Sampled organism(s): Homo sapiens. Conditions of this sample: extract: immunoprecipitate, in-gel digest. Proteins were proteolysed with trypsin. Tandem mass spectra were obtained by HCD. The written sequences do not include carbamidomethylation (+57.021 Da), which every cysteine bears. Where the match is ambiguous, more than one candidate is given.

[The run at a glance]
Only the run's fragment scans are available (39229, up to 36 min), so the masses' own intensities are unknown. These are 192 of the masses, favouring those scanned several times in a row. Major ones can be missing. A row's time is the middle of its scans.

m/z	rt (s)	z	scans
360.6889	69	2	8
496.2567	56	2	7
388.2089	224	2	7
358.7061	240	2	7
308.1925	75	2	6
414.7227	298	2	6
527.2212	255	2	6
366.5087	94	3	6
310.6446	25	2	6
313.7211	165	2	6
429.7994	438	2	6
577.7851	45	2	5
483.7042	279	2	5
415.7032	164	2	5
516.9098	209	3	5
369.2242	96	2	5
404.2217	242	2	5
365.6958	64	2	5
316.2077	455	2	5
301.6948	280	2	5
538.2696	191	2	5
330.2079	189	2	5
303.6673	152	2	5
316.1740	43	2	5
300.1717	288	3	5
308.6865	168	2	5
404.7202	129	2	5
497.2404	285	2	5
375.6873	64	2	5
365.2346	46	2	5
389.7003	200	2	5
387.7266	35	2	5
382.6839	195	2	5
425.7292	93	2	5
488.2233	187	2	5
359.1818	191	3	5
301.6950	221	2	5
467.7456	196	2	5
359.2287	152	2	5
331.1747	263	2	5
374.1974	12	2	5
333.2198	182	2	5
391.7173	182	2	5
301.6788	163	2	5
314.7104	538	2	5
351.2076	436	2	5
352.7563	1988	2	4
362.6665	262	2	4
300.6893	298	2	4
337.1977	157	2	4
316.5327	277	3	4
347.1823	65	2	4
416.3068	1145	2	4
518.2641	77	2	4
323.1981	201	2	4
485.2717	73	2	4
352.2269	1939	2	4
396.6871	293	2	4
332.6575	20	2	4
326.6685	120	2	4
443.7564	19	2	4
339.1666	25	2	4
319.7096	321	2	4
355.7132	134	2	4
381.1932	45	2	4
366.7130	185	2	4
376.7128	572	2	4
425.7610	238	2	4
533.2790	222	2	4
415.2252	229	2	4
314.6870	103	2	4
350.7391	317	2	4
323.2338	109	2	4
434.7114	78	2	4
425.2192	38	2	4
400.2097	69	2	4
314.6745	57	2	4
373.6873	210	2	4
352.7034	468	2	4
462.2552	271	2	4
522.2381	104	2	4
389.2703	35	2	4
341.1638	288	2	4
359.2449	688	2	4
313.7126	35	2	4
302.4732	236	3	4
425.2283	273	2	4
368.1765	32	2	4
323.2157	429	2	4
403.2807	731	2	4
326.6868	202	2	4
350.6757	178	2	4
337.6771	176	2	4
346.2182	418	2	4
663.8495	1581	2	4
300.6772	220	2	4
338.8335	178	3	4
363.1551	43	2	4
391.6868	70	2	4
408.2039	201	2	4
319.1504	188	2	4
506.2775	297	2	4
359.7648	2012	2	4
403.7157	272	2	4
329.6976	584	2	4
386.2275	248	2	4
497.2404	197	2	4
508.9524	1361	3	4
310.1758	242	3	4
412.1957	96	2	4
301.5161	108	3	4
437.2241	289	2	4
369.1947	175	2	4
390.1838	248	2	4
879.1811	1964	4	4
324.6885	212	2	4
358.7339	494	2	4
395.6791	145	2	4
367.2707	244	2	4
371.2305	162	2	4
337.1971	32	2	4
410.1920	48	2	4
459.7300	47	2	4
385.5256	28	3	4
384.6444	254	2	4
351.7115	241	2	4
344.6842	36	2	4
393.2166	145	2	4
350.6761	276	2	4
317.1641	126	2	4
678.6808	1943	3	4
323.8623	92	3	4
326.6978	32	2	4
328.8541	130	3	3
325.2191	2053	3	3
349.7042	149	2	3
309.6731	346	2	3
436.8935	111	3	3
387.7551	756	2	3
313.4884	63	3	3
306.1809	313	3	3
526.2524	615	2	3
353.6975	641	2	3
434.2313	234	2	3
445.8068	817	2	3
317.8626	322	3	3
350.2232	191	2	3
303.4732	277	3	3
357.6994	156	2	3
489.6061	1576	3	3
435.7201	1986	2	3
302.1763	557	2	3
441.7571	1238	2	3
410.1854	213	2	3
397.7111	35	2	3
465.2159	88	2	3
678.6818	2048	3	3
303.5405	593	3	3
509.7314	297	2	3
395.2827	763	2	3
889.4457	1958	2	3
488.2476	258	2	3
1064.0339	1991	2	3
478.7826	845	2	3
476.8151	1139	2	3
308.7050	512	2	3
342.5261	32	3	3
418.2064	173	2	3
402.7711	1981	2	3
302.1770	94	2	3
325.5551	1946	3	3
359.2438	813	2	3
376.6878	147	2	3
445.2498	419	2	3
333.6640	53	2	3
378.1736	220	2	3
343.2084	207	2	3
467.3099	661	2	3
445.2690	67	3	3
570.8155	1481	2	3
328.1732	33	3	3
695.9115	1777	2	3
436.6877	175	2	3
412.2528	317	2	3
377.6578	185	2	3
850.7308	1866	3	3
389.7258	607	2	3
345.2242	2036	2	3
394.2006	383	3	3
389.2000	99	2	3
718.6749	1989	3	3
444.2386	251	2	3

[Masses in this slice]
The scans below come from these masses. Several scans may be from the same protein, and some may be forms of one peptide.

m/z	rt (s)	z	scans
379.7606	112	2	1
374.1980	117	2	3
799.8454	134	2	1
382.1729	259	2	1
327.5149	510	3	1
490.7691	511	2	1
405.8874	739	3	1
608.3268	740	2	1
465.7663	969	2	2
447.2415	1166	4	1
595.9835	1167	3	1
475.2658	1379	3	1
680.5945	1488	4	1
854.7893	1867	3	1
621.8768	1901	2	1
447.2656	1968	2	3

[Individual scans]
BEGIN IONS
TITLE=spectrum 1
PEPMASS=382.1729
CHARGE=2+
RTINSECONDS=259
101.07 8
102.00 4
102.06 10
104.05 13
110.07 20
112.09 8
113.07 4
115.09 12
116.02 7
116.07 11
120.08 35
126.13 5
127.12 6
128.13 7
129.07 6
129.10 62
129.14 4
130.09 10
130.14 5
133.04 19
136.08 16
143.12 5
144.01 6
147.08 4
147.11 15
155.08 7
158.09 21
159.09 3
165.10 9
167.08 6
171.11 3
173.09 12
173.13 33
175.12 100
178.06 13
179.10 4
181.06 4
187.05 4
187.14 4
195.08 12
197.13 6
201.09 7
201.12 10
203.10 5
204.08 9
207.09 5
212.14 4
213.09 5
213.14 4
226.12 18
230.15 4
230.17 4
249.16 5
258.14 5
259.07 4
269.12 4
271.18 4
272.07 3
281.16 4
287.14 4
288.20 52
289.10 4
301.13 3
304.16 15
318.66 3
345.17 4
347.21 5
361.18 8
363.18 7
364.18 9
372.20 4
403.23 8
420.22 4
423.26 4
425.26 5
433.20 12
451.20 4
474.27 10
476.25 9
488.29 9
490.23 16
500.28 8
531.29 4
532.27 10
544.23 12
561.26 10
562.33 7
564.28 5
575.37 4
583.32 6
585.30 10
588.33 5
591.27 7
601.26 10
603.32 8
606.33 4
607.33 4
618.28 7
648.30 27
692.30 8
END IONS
Match: AMAEGER
Confidence: 99%
Peak identities:
175.12 → y1
304.16 → y2
361.18 → y3
490.23 → y4
561.26 → y5
692.30 → y6
158.09 → y1-17
287.14 → y2-17
544.23 → y5-17
102.06 → imm(E)
104.05 → imm(M)
112.09 → imm(R-17)

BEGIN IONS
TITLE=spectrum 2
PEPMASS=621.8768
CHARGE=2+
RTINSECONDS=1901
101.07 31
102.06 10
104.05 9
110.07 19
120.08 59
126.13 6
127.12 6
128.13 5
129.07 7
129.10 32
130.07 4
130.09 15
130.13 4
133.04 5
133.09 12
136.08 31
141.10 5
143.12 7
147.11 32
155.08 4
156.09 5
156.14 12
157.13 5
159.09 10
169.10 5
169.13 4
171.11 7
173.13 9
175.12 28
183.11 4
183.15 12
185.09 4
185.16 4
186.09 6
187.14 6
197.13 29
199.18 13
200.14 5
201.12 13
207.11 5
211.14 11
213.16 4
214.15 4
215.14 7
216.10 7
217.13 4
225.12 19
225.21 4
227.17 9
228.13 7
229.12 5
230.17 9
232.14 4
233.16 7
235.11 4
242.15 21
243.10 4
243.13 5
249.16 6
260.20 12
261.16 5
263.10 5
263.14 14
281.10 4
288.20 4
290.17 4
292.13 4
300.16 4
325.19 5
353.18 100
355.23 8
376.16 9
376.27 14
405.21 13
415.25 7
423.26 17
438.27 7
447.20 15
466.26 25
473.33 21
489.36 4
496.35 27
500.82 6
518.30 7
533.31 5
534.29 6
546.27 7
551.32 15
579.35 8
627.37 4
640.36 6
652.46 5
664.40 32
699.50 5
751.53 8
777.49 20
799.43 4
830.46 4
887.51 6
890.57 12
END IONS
Match: (pyro)-QIQLLLQYLK
Confidence: 99%
Peak identities:
147.11 → y1
260.20 → y2
423.26 → y3
551.32 → y4
664.40 → y5
777.49 → y6
890.57 → y7
225.12 → b2
353.18 → b3
466.26 → b4
579.35 → b5
129.10 → y1-18
130.09 → y1-17
533.31 → y4-18
534.29 → y4-17
207.11 → b2-18
197.13 → a2
325.19 → a3
438.27 → a4
355.23 → int IQL
405.21 → int LQY
518.30 → int LLQY
101.07 → imm(Q)
136.08 → imm(Y)

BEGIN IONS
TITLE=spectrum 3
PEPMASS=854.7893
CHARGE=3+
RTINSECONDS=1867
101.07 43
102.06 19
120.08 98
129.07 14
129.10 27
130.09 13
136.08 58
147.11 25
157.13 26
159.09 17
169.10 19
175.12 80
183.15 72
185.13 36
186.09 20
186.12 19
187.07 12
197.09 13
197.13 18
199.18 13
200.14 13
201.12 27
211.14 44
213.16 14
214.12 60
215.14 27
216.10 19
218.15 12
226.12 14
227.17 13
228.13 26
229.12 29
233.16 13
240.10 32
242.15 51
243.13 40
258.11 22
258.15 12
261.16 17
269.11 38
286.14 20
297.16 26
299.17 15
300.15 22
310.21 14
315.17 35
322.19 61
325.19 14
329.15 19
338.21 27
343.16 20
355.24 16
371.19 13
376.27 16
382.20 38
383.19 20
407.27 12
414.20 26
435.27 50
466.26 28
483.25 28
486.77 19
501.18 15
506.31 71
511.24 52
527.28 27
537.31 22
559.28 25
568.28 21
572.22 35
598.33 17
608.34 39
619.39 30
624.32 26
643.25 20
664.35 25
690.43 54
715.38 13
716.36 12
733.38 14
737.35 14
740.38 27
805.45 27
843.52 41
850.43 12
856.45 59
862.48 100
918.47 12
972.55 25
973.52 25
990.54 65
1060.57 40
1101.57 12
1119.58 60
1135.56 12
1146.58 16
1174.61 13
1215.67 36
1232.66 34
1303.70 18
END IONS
Match: VNTFSALANIDLALEQGDALALFR
Confidence: 99%
Peak identities:
175.12 → y1
322.19 → y2
435.27 → y3
506.31 → y4
619.39 → y5
690.43 → y6
805.45 → y7
862.48 → y8
990.54 → y9
1119.58 → y10
1232.66 → y11
1303.70 → y12
214.12 → b2
315.17 → b3
733.38 → b7
918.47 → b9
1146.58 → b11
486.77 → y9-18^2+
1101.57 → y10-18
197.09 → b2-17
297.16 → b3-18
715.38 → b7-18
716.36 → b7-17
186.12 → a2
299.17 → int LAN
300.15 → int DLA
343.16 → int NID
371.19 → int LEQ
414.20 → int ANID
101.07 → imm(Q)
102.06 → imm(E)
120.08 → imm(F)

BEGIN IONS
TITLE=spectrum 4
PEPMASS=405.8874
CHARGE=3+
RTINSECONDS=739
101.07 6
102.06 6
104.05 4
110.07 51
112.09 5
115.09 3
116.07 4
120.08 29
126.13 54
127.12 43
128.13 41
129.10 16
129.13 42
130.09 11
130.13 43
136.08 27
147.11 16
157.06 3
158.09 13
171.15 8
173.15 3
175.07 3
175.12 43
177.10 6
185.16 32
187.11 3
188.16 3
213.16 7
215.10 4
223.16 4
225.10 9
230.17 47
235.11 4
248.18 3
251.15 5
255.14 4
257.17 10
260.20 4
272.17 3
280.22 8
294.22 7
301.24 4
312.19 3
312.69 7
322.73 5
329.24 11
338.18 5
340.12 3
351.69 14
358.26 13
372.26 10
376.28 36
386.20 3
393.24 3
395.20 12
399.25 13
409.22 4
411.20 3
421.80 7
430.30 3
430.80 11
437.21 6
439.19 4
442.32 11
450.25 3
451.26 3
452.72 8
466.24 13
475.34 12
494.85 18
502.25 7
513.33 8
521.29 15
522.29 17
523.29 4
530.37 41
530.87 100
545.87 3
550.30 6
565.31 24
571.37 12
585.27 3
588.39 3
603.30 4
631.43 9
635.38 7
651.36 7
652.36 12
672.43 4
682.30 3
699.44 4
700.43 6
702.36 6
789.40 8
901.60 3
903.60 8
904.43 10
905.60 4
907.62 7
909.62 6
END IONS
Match: LVVDSHVQYR
Confidence: 99%
Peak identities:
175.12 → y1
338.18 → y2
466.24 → y3
565.31 → y4
702.36 → y5
351.69 → y5^2+
789.40 → y6
395.20 → y6^2+
904.43 → y7
452.72 → y7^2+
502.25 → y8^2+
213.16 → b2
158.09 → y1-17
386.20 → y6-18^2+
294.22 → b3-18
185.16 → a2
340.12 → int DSH
439.19 → int VDSH
101.07 → imm(Q)
110.07 → imm(H)
112.09 → imm(R-17)
136.08 → imm(Y)

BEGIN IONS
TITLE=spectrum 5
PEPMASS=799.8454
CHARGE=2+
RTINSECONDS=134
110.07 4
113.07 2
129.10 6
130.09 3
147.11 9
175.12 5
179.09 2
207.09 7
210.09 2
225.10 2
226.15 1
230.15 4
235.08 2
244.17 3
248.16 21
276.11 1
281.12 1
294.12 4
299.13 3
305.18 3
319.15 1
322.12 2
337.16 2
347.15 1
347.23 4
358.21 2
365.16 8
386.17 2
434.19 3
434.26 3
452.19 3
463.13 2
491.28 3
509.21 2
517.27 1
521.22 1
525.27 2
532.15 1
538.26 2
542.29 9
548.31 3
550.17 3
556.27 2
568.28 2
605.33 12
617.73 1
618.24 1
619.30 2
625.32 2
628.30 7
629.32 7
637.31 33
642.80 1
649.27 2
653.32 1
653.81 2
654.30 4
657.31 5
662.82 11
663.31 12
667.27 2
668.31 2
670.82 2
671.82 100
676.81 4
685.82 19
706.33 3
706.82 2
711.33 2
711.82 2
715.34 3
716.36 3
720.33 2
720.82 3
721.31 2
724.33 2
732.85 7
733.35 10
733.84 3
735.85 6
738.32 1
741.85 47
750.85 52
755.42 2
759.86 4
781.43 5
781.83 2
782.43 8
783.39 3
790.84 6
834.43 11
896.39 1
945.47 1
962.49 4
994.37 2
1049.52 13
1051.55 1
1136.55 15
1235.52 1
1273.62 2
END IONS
Match: ASS(ph)HSSQTQGGGSVTK
Confidence: 85%
Lower-ranked matches: AS(ph)SHSSQTQGGGSVTK 10%
The peaks do not settle the modification site.
Peak identities, assuming the first:
147.11 → y1
248.16 → y2
347.23 → y3
434.26 → y4
491.28 → y5
548.31 → y6
605.33 → y7
834.43 → y9
962.49 → y10
1049.52 → y11
525.27 → y11^2+
1136.55 → y12
1273.62 → y13
637.31 → y13^2+
463.13 → b4
550.17 → b5
994.37 → b9
129.10 → y1-18
130.09 → y1-17
230.15 → y2-18
716.36 → y8-17
945.47 → y10-17
628.30 → y13-18^2+
671.82 → y14-98^2+
715.34 → y15-98^2+
365.16 → b4-98
452.19 → b5-98
532.15 → b5-18
667.27 → b7-98
896.39 → b9-98
617.73 → b13-18^2+
750.85 → prec-98^2+
790.84 → prec-18^2+
207.09 → int HS-18
225.10 → int HS
110.07 → imm(H)

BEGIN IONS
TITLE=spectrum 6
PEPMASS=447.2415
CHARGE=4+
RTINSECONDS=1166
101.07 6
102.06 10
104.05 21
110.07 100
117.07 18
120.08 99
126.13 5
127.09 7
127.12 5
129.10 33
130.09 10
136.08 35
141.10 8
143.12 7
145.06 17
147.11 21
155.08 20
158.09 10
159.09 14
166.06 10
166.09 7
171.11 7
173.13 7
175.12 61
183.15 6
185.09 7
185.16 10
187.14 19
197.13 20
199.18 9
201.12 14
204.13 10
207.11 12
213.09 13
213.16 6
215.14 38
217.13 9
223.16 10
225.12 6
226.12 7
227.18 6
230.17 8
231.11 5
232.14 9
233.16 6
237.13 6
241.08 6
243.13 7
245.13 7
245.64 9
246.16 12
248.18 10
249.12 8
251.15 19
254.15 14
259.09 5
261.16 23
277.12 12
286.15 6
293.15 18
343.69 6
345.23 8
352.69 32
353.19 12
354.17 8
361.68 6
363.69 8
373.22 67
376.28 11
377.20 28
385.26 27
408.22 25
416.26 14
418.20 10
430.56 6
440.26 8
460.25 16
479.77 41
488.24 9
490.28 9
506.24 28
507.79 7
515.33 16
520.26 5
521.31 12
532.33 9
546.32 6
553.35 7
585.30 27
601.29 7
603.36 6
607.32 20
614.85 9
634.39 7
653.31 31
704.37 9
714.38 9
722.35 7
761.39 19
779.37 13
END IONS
Match: GSPGVVHLVAFHPDPTR
Confidence: 99%
Peak identities:
175.12 → y1
373.22 → y3
585.30 → y5
293.15 → y5^2+
722.35 → y6
361.68 → y6^2+
430.56 → y11^3+
145.06 → b2
158.09 → y1-17
117.07 → a2
254.15 → int PGV
490.28 → int PGVVH
603.36 → int PGVVHL
110.07 → imm(H)
120.08 → imm(F)

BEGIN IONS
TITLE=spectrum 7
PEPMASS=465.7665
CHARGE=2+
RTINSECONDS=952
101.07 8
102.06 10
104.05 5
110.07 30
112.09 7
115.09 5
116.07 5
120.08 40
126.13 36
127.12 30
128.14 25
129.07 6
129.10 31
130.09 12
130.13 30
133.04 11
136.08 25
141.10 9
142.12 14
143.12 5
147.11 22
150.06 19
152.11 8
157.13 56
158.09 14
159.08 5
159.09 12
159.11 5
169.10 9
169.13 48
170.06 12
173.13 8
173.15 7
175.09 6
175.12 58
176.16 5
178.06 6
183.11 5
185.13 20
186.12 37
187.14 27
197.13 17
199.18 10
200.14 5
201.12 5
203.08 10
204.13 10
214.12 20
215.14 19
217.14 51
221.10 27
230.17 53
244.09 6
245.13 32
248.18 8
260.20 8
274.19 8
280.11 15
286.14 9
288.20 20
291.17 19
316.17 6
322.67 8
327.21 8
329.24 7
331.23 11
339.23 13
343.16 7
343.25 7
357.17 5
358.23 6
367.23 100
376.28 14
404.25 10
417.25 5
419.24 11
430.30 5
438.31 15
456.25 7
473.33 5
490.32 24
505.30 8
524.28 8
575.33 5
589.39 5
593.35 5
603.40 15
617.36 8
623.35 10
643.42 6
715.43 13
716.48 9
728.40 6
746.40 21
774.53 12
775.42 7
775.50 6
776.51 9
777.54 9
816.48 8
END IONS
Match: ALENVLSGK
Confidence: 90%
Peak identities:
147.11 → y1
204.13 → y2
291.17 → y3
404.25 → y4
617.36 → y6
746.40 → y7
185.13 → b2
129.10 → y1-18
130.09 → y1-17
186.12 → y2-18
728.40 → y7-18
157.13 → a2
102.06 → imm(E)

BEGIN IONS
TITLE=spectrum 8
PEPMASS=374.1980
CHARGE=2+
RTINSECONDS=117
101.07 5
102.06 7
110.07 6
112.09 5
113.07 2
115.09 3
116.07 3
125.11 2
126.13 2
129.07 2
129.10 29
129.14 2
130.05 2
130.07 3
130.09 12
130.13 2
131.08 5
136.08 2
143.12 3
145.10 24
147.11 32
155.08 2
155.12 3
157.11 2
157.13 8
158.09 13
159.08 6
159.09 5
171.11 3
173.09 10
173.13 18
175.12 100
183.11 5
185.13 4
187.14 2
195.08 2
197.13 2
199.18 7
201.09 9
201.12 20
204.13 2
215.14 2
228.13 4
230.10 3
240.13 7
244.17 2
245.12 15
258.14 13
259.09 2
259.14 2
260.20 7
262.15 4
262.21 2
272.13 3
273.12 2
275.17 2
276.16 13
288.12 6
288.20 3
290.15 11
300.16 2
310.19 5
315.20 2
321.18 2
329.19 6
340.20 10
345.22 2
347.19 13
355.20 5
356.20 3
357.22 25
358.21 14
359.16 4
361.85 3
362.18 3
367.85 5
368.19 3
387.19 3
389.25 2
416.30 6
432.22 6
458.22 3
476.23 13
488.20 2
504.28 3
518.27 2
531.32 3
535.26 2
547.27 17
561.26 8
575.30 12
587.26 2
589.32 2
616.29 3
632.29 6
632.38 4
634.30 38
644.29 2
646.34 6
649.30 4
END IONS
Match: LSAEAEK
Confidence: 90%
Peak identities:
147.11 → y1
276.16 → y2
347.19 → y3
547.27 → y5
634.30 → y6
201.12 → b2
129.10 → y1-18
130.09 → y1-17
258.14 → y2-18
458.22 → y4-18
616.29 → y6-18
183.11 → b2-18
173.13 → a2
244.17 → a3
272.13 → int AEA
102.06 → imm(E)
Probably mixed in: TADAEIK/2 at m/z 374.20, with b2 173.09, y2 260.20, b3 288.12, b4 359.16, b5 488.20, y5 575.30, y6 646.34

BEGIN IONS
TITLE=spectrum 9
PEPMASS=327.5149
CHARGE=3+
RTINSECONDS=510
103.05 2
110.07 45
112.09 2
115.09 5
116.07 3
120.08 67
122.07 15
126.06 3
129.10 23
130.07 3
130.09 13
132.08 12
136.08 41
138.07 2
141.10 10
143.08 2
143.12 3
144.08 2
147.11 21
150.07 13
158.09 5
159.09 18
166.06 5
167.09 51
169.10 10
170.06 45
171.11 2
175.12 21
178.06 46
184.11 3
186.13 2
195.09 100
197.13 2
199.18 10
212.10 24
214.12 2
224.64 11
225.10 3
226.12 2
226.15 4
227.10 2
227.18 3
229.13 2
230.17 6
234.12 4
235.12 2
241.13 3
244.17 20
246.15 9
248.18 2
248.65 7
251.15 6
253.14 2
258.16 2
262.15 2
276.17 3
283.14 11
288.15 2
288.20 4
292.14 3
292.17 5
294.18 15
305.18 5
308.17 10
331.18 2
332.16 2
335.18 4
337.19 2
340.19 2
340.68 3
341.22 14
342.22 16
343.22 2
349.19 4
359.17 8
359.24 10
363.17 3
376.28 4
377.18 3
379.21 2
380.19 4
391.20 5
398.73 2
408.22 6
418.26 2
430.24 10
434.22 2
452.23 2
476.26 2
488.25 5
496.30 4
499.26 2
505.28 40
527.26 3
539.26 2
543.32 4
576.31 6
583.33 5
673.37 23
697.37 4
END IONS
Match: IGHPAPNFK
Confidence: 99%
Peak identities:
147.11 → y1
294.18 → y2
408.22 → y3
505.28 → y4
253.14 → y4^2+
576.31 → y5
673.37 → y6
337.19 → y6^2+
171.11 → b2
308.17 → b3
476.26 → b5
129.10 → y1-18
130.09 → y1-17
276.17 → y2-18
391.20 → y3-17
488.25 → y4-17
143.12 → a2
283.14 → int APN
292.14 → int GHP
359.17 → int PNF
380.19 → int PAPN
527.26 → int PAPNF
110.07 → imm(H)
120.08 → imm(F)

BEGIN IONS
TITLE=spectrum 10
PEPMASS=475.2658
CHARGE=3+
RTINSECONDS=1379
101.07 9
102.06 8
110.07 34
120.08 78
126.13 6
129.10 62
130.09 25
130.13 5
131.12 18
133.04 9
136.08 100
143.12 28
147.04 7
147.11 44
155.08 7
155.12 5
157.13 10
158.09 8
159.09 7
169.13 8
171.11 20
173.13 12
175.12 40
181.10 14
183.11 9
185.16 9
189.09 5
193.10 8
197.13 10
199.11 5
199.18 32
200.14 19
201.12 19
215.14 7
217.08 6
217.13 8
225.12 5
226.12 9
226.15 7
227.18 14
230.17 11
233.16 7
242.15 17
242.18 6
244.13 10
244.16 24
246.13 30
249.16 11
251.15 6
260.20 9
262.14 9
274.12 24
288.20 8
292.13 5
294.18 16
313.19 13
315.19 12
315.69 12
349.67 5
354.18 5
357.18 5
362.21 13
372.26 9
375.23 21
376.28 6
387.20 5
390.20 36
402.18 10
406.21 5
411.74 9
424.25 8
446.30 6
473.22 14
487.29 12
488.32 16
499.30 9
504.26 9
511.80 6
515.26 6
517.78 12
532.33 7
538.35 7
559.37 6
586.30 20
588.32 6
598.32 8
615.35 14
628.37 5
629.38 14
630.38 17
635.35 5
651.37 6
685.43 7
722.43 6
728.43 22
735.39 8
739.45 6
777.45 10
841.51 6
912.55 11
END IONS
Match: LLYPDHFHLLR
Confidence: 99%
Peak identities:
175.12 → y1
288.20 → y2
538.35 → y4
411.74 → y6^2+
517.78 → y8^2+
227.18 → b2
487.29 → b4
158.09 → y1-17
199.18 → a2
110.07 → imm(H)
120.08 → imm(F)
136.08 → imm(Y)

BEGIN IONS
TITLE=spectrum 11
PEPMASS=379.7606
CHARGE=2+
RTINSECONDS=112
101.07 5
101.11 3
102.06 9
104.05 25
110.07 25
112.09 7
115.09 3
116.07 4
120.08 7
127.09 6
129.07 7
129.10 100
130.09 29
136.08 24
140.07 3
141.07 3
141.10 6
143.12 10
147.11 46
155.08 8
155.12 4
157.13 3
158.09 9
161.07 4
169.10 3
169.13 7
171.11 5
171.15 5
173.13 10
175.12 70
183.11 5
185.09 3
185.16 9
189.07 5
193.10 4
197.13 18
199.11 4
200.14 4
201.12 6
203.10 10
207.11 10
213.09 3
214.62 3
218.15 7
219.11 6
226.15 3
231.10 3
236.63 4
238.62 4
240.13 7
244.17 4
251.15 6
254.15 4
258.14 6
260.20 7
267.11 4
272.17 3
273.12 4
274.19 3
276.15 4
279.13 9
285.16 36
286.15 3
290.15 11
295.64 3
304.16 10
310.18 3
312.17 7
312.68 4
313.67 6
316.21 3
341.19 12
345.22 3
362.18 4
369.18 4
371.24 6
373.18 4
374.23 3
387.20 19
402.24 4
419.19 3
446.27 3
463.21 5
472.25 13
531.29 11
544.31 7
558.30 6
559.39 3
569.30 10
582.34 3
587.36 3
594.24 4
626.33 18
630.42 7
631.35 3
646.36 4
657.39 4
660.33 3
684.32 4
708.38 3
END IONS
Match: KALSVLK
Confidence: 85%
Peak identities:
147.11 → y1
260.20 → y2
630.42 → y6
200.14 → b2
129.10 → y1-18
130.09 → y1-17
183.11 → b2-17
101.11 → a1

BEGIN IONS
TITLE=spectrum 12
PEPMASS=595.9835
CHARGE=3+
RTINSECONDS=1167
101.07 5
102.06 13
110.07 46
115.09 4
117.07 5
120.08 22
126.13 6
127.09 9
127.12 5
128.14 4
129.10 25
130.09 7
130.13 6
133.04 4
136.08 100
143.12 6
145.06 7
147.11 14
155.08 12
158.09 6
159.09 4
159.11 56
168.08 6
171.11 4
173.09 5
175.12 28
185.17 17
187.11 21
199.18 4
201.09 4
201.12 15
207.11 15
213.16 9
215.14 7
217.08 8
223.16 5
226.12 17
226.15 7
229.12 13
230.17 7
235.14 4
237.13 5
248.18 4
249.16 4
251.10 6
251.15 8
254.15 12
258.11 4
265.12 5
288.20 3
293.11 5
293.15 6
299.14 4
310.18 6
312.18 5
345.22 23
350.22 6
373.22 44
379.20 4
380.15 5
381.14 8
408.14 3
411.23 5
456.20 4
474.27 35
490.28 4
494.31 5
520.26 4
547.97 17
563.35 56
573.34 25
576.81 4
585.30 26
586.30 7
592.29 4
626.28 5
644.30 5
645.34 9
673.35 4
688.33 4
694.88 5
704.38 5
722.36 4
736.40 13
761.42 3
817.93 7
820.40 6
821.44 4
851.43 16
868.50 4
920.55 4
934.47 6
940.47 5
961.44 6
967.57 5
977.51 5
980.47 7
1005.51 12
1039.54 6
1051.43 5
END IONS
Same neutral mass as scan 6, in a different charge state and at about the same time. Recurring here: that scan's b2, y1, y3, y5, y5^2+ and y6.
Match: GSPGVVHLVAFHPDPTR
Confidence: 99%
Peak identities:
175.12 → y1
373.22 → y3
585.30 → y5
293.15 → y5^2+
722.36 → y6
940.47 → y8
1039.54 → y9
520.26 → y9^2+
576.81 → y10^2+
645.34 → y11^2+
694.88 → y12^2+
821.44 → y15^2+
547.97 → y15^3+
145.06 → b2
299.14 → b4
158.09 → y1-17
851.43 → y7-18
117.07 → a2
254.15 → int PGV
350.22 → int VHL
490.28 → int PGVVH
110.07 → imm(H)
120.08 → imm(F)

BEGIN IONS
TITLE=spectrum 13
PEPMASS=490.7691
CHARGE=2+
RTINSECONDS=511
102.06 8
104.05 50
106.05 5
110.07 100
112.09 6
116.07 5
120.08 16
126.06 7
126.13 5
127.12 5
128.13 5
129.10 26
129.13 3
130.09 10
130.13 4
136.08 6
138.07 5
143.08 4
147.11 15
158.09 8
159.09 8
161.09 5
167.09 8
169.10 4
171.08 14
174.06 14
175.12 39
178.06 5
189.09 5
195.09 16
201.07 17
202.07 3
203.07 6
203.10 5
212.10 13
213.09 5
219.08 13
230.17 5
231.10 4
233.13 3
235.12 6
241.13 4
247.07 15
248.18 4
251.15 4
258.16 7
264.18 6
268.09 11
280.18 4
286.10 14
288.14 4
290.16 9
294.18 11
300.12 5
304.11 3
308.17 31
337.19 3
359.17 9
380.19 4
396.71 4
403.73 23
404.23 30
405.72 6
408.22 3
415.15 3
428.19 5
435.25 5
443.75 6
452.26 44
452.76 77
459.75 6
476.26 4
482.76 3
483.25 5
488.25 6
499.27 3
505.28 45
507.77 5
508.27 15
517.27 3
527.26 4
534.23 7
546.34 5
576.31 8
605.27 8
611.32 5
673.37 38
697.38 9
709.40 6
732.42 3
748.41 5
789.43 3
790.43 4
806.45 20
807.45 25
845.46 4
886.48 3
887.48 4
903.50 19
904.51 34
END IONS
Same neutral mass as scan 9, in a different charge state and at about the same time. The peaks in common include that scan's b5, y1, y2, y3, y4, y5, y6 and y6^2+.
Match: IGHPAPNFK
Confidence: 99%
Peak identities:
147.11 → y1
294.18 → y2
408.22 → y3
505.28 → y4
576.31 → y5
673.37 → y6
337.19 → y6^2+
405.72 → y7^2+
308.17 → b3
476.26 → b5
129.10 → y1-18
130.09 → y1-17
488.25 → y4-17
290.16 → b3-18
280.18 → a3
359.17 → int PNF
380.19 → int PAPN
527.26 → int PAPNF
110.07 → imm(H)
120.08 → imm(F)

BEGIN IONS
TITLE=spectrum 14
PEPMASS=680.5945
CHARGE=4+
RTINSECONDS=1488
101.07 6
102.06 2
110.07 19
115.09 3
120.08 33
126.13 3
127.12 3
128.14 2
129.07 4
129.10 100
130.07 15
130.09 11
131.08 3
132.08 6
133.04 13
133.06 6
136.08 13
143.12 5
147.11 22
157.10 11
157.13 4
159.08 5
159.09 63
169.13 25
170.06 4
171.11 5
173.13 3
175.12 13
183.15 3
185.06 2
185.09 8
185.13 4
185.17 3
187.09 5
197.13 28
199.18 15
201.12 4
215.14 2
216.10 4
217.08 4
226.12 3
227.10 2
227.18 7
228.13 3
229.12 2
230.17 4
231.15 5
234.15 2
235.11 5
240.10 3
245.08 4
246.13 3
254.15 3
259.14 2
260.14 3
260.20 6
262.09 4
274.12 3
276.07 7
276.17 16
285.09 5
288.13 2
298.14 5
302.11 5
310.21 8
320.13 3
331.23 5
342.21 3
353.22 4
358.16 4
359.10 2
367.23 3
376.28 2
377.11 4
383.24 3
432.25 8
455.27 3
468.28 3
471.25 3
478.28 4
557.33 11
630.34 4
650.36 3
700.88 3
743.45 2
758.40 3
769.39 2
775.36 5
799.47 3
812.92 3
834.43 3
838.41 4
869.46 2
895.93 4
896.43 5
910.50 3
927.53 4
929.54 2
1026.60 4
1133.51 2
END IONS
Match: FKPVIGTWDCDTCLVQNKPEAIK
Confidence: 99%
Peak identities:
147.11 → y1
260.20 → y2
331.23 → y3
557.33 → y5
799.47 → y7
927.53 → y8
1026.60 → y9
650.36 → y11^2+
700.88 → y12^2+
758.40 → y13^2+
838.41 → y14^2+
895.93 → y15^2+
276.17 → b2
743.45 → b7
929.54 → b8
129.10 → y1-18
130.09 → y1-17
910.50 → y8-17
259.14 → b2-17
455.27 → b4-17
228.13 → b4-17^2+
298.14 → int PEA
310.21 → int PVI
359.10 → int CDT-18
367.23 → int PVIG
377.11 → int CDT
468.28 → int PVIGT
101.07 → imm(Q)
102.06 → imm(E)
120.08 → imm(F)
133.04 → imm(C(cam))
159.09 → imm(W)
896.43 → y15^2+ iso1

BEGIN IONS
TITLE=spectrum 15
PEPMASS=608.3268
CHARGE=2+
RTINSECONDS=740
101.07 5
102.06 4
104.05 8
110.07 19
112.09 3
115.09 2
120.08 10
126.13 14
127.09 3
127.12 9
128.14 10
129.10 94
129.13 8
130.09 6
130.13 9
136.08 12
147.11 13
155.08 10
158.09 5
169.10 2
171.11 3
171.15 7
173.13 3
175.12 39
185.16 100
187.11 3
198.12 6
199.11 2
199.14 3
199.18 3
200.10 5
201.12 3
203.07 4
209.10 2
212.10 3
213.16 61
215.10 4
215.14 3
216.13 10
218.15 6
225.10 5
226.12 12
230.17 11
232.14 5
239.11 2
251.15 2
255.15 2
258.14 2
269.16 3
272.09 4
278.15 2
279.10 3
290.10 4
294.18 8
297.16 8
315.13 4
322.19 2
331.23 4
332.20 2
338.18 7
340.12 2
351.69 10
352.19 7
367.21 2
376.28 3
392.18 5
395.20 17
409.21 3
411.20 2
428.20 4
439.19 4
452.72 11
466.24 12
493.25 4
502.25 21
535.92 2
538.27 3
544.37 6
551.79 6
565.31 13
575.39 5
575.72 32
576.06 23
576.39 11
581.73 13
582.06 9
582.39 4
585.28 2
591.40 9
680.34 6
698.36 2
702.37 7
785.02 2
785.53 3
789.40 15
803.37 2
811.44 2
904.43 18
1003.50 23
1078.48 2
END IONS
Same neutral mass as scan 4, in a different charge state and at about the same time. Shared peaks include that scan's y4, y5, y5^2+, y6, y6^2+, y7, y7^2+ and y8^2+.
Match: LVVDSHVQYR
Confidence: 99%
Peak identities:
175.12 → y1
338.18 → y2
466.24 → y3
565.31 → y4
702.37 → y5
351.69 → y5^2+
789.40 → y6
395.20 → y6^2+
904.43 → y7
452.72 → y7^2+
1003.50 → y8
502.25 → y8^2+
551.79 → y9^2+
213.16 → b2
158.09 → y1-17
493.25 → y8-18^2+
185.16 → a2
171.15 → int VV-28
187.11 → int VD-28
199.14 → int VV
203.07 → int DS
215.10 → int VD
225.10 → int SH
340.12 → int DSH
439.19 → int VDSH
101.07 → imm(Q)
110.07 → imm(H)
112.09 → imm(R-17)
136.08 → imm(Y)

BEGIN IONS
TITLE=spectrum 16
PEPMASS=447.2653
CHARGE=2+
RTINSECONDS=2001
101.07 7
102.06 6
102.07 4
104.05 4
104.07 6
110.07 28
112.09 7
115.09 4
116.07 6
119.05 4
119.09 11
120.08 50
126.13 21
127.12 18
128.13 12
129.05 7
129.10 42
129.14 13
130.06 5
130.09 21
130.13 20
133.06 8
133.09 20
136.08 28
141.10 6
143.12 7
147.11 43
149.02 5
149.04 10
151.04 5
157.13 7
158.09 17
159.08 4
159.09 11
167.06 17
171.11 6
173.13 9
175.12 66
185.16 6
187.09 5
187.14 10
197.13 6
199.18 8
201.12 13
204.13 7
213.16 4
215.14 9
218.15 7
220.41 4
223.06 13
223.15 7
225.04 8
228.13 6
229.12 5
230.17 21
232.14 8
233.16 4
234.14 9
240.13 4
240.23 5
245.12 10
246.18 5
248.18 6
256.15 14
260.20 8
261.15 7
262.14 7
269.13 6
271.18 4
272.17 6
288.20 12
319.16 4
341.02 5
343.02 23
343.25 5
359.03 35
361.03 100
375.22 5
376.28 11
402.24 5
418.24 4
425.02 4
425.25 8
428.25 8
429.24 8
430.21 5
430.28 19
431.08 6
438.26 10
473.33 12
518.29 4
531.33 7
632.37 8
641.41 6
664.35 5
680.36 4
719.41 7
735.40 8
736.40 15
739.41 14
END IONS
Match: KSYLNIR
Confidence: 75%
Peak identities:
175.12 → y1
288.20 → y2
402.24 → y3
719.41 → b6
158.09 → y1-17
271.18 → y2-17
438.26 → prec-18^2+
112.09 → imm(R-17)
136.08 → imm(Y)

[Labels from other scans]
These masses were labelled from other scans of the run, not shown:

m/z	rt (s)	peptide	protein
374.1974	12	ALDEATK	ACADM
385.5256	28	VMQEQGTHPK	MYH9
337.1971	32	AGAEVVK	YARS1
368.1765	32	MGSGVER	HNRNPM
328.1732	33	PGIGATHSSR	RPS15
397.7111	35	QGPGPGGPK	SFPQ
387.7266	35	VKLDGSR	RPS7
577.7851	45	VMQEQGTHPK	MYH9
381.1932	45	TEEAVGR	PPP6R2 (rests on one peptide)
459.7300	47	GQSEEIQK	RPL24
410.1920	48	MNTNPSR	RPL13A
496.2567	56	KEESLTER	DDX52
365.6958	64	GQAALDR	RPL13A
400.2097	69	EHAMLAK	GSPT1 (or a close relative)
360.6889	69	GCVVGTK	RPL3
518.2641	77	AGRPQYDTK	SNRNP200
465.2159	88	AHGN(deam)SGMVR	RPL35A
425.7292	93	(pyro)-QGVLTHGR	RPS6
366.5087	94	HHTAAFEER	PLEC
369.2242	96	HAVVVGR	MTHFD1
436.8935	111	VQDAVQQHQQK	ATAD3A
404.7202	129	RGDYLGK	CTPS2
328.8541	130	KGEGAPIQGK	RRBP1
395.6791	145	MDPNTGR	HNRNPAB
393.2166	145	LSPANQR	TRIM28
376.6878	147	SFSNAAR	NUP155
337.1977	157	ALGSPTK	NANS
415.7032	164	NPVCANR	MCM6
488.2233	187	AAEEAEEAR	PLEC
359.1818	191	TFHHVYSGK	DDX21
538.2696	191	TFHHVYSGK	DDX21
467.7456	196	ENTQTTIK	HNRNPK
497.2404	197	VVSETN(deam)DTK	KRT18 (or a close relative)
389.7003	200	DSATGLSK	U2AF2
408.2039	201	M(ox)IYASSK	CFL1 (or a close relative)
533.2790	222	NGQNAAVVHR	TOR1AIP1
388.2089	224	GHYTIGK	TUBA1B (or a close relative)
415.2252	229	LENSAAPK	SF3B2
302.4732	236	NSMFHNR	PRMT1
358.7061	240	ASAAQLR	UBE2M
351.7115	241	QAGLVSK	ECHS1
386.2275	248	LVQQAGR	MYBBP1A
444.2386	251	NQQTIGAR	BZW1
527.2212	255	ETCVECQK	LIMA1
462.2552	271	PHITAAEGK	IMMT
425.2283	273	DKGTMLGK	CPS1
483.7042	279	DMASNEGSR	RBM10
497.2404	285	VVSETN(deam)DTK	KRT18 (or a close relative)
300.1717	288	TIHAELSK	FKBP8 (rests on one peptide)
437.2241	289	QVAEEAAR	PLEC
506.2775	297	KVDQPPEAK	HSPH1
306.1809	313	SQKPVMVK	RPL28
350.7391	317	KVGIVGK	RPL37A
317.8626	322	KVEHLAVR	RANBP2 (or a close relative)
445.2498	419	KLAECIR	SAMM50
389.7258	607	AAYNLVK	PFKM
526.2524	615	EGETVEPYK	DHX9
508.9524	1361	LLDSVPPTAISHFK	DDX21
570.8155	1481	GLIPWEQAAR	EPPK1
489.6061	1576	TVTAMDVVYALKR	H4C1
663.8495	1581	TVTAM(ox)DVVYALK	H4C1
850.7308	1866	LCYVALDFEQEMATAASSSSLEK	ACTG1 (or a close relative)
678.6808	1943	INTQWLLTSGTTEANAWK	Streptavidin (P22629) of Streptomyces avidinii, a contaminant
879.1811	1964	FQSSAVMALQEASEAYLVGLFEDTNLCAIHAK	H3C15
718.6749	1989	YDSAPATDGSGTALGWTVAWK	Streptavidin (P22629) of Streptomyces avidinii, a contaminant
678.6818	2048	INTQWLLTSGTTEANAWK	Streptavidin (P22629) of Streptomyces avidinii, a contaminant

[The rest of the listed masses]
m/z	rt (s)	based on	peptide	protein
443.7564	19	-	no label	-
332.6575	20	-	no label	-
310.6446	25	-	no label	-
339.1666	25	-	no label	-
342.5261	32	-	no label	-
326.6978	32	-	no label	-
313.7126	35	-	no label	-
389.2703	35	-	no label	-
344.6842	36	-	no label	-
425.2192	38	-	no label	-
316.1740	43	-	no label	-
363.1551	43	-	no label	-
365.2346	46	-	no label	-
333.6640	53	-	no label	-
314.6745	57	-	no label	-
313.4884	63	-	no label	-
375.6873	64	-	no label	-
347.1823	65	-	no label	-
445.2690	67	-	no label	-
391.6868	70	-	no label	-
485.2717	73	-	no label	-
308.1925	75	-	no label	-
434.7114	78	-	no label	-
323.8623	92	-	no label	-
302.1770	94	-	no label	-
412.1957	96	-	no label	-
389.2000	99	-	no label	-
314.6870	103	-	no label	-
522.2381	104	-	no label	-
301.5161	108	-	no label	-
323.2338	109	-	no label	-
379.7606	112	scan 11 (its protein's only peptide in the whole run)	KALSVLK	TMEM94 (rests on one peptide)
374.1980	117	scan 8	LSAEAEK	-
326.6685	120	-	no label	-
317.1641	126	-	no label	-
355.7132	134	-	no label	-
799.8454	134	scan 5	ASS(ph)HSSQTQGGGSVTK (site uncertain)	LMNA
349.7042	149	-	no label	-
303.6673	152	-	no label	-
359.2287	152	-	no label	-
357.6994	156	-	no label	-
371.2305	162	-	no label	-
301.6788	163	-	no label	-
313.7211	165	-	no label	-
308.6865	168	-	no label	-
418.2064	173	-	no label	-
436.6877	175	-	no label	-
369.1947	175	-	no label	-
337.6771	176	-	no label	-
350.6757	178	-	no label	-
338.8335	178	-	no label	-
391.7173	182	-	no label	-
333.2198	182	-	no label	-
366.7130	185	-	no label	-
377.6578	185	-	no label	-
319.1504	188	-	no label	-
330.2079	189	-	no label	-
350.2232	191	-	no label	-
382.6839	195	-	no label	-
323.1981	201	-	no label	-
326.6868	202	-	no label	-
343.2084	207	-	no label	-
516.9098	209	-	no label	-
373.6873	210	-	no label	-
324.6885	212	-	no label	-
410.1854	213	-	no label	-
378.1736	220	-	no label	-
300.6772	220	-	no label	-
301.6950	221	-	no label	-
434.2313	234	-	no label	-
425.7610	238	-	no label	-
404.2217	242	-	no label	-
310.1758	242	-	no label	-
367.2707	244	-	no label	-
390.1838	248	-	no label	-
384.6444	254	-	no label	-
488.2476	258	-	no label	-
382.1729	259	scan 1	AMAEGER	PPP5C
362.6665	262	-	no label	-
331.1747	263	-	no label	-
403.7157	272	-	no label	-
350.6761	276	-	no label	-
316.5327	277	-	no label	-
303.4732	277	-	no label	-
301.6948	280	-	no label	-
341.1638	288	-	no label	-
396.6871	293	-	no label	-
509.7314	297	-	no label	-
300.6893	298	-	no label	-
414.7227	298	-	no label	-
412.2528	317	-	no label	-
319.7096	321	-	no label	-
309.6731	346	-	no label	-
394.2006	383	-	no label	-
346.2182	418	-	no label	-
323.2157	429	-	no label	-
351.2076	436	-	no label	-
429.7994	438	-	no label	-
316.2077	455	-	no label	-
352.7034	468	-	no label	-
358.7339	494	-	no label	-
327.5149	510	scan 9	IGHPAPNFK	PRDX1
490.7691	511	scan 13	IGHPAPNFK	PRDX1
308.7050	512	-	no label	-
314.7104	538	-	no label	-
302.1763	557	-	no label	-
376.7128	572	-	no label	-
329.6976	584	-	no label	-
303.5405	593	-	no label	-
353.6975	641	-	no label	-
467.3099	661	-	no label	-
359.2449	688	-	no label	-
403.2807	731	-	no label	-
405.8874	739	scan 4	LVVDSHVQYR	PRPF8
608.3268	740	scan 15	LVVDSHVQYR	PRPF8
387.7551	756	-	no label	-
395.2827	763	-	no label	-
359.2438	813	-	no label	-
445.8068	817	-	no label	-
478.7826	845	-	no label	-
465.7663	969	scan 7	ALENVLSGK	NDUFA2
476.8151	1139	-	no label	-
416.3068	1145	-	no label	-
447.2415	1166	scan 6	GSPGVVHLVAFHPDPTR	TBL3
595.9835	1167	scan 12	GSPGVVHLVAFHPDPTR	TBL3
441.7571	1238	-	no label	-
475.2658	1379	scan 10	LLYPDHFHLLR	PPP5C
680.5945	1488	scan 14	FKPVIGTWDCDTCLVQNKPEAIK	NUP153
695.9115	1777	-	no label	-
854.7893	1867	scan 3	VNTFSALANIDLALEQGDALALFR	IQGAP1
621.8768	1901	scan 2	(pyro)-QIQLLLQYLK	INTS7
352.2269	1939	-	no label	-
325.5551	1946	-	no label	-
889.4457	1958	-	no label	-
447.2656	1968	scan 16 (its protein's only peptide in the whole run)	KSYLNIR (uncertain)	EXOSC8, if the peptide is right (rests on one peptide)
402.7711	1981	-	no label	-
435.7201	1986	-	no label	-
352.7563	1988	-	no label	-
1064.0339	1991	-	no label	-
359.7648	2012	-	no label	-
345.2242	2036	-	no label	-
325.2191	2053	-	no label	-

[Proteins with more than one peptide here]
- Scans 1 and 10: 2 peptides of Serine/threonine-protein phosphatase 5 (PPP5C, P53041). These scans cover residues 2-8 and 291-301 of its 499 residues.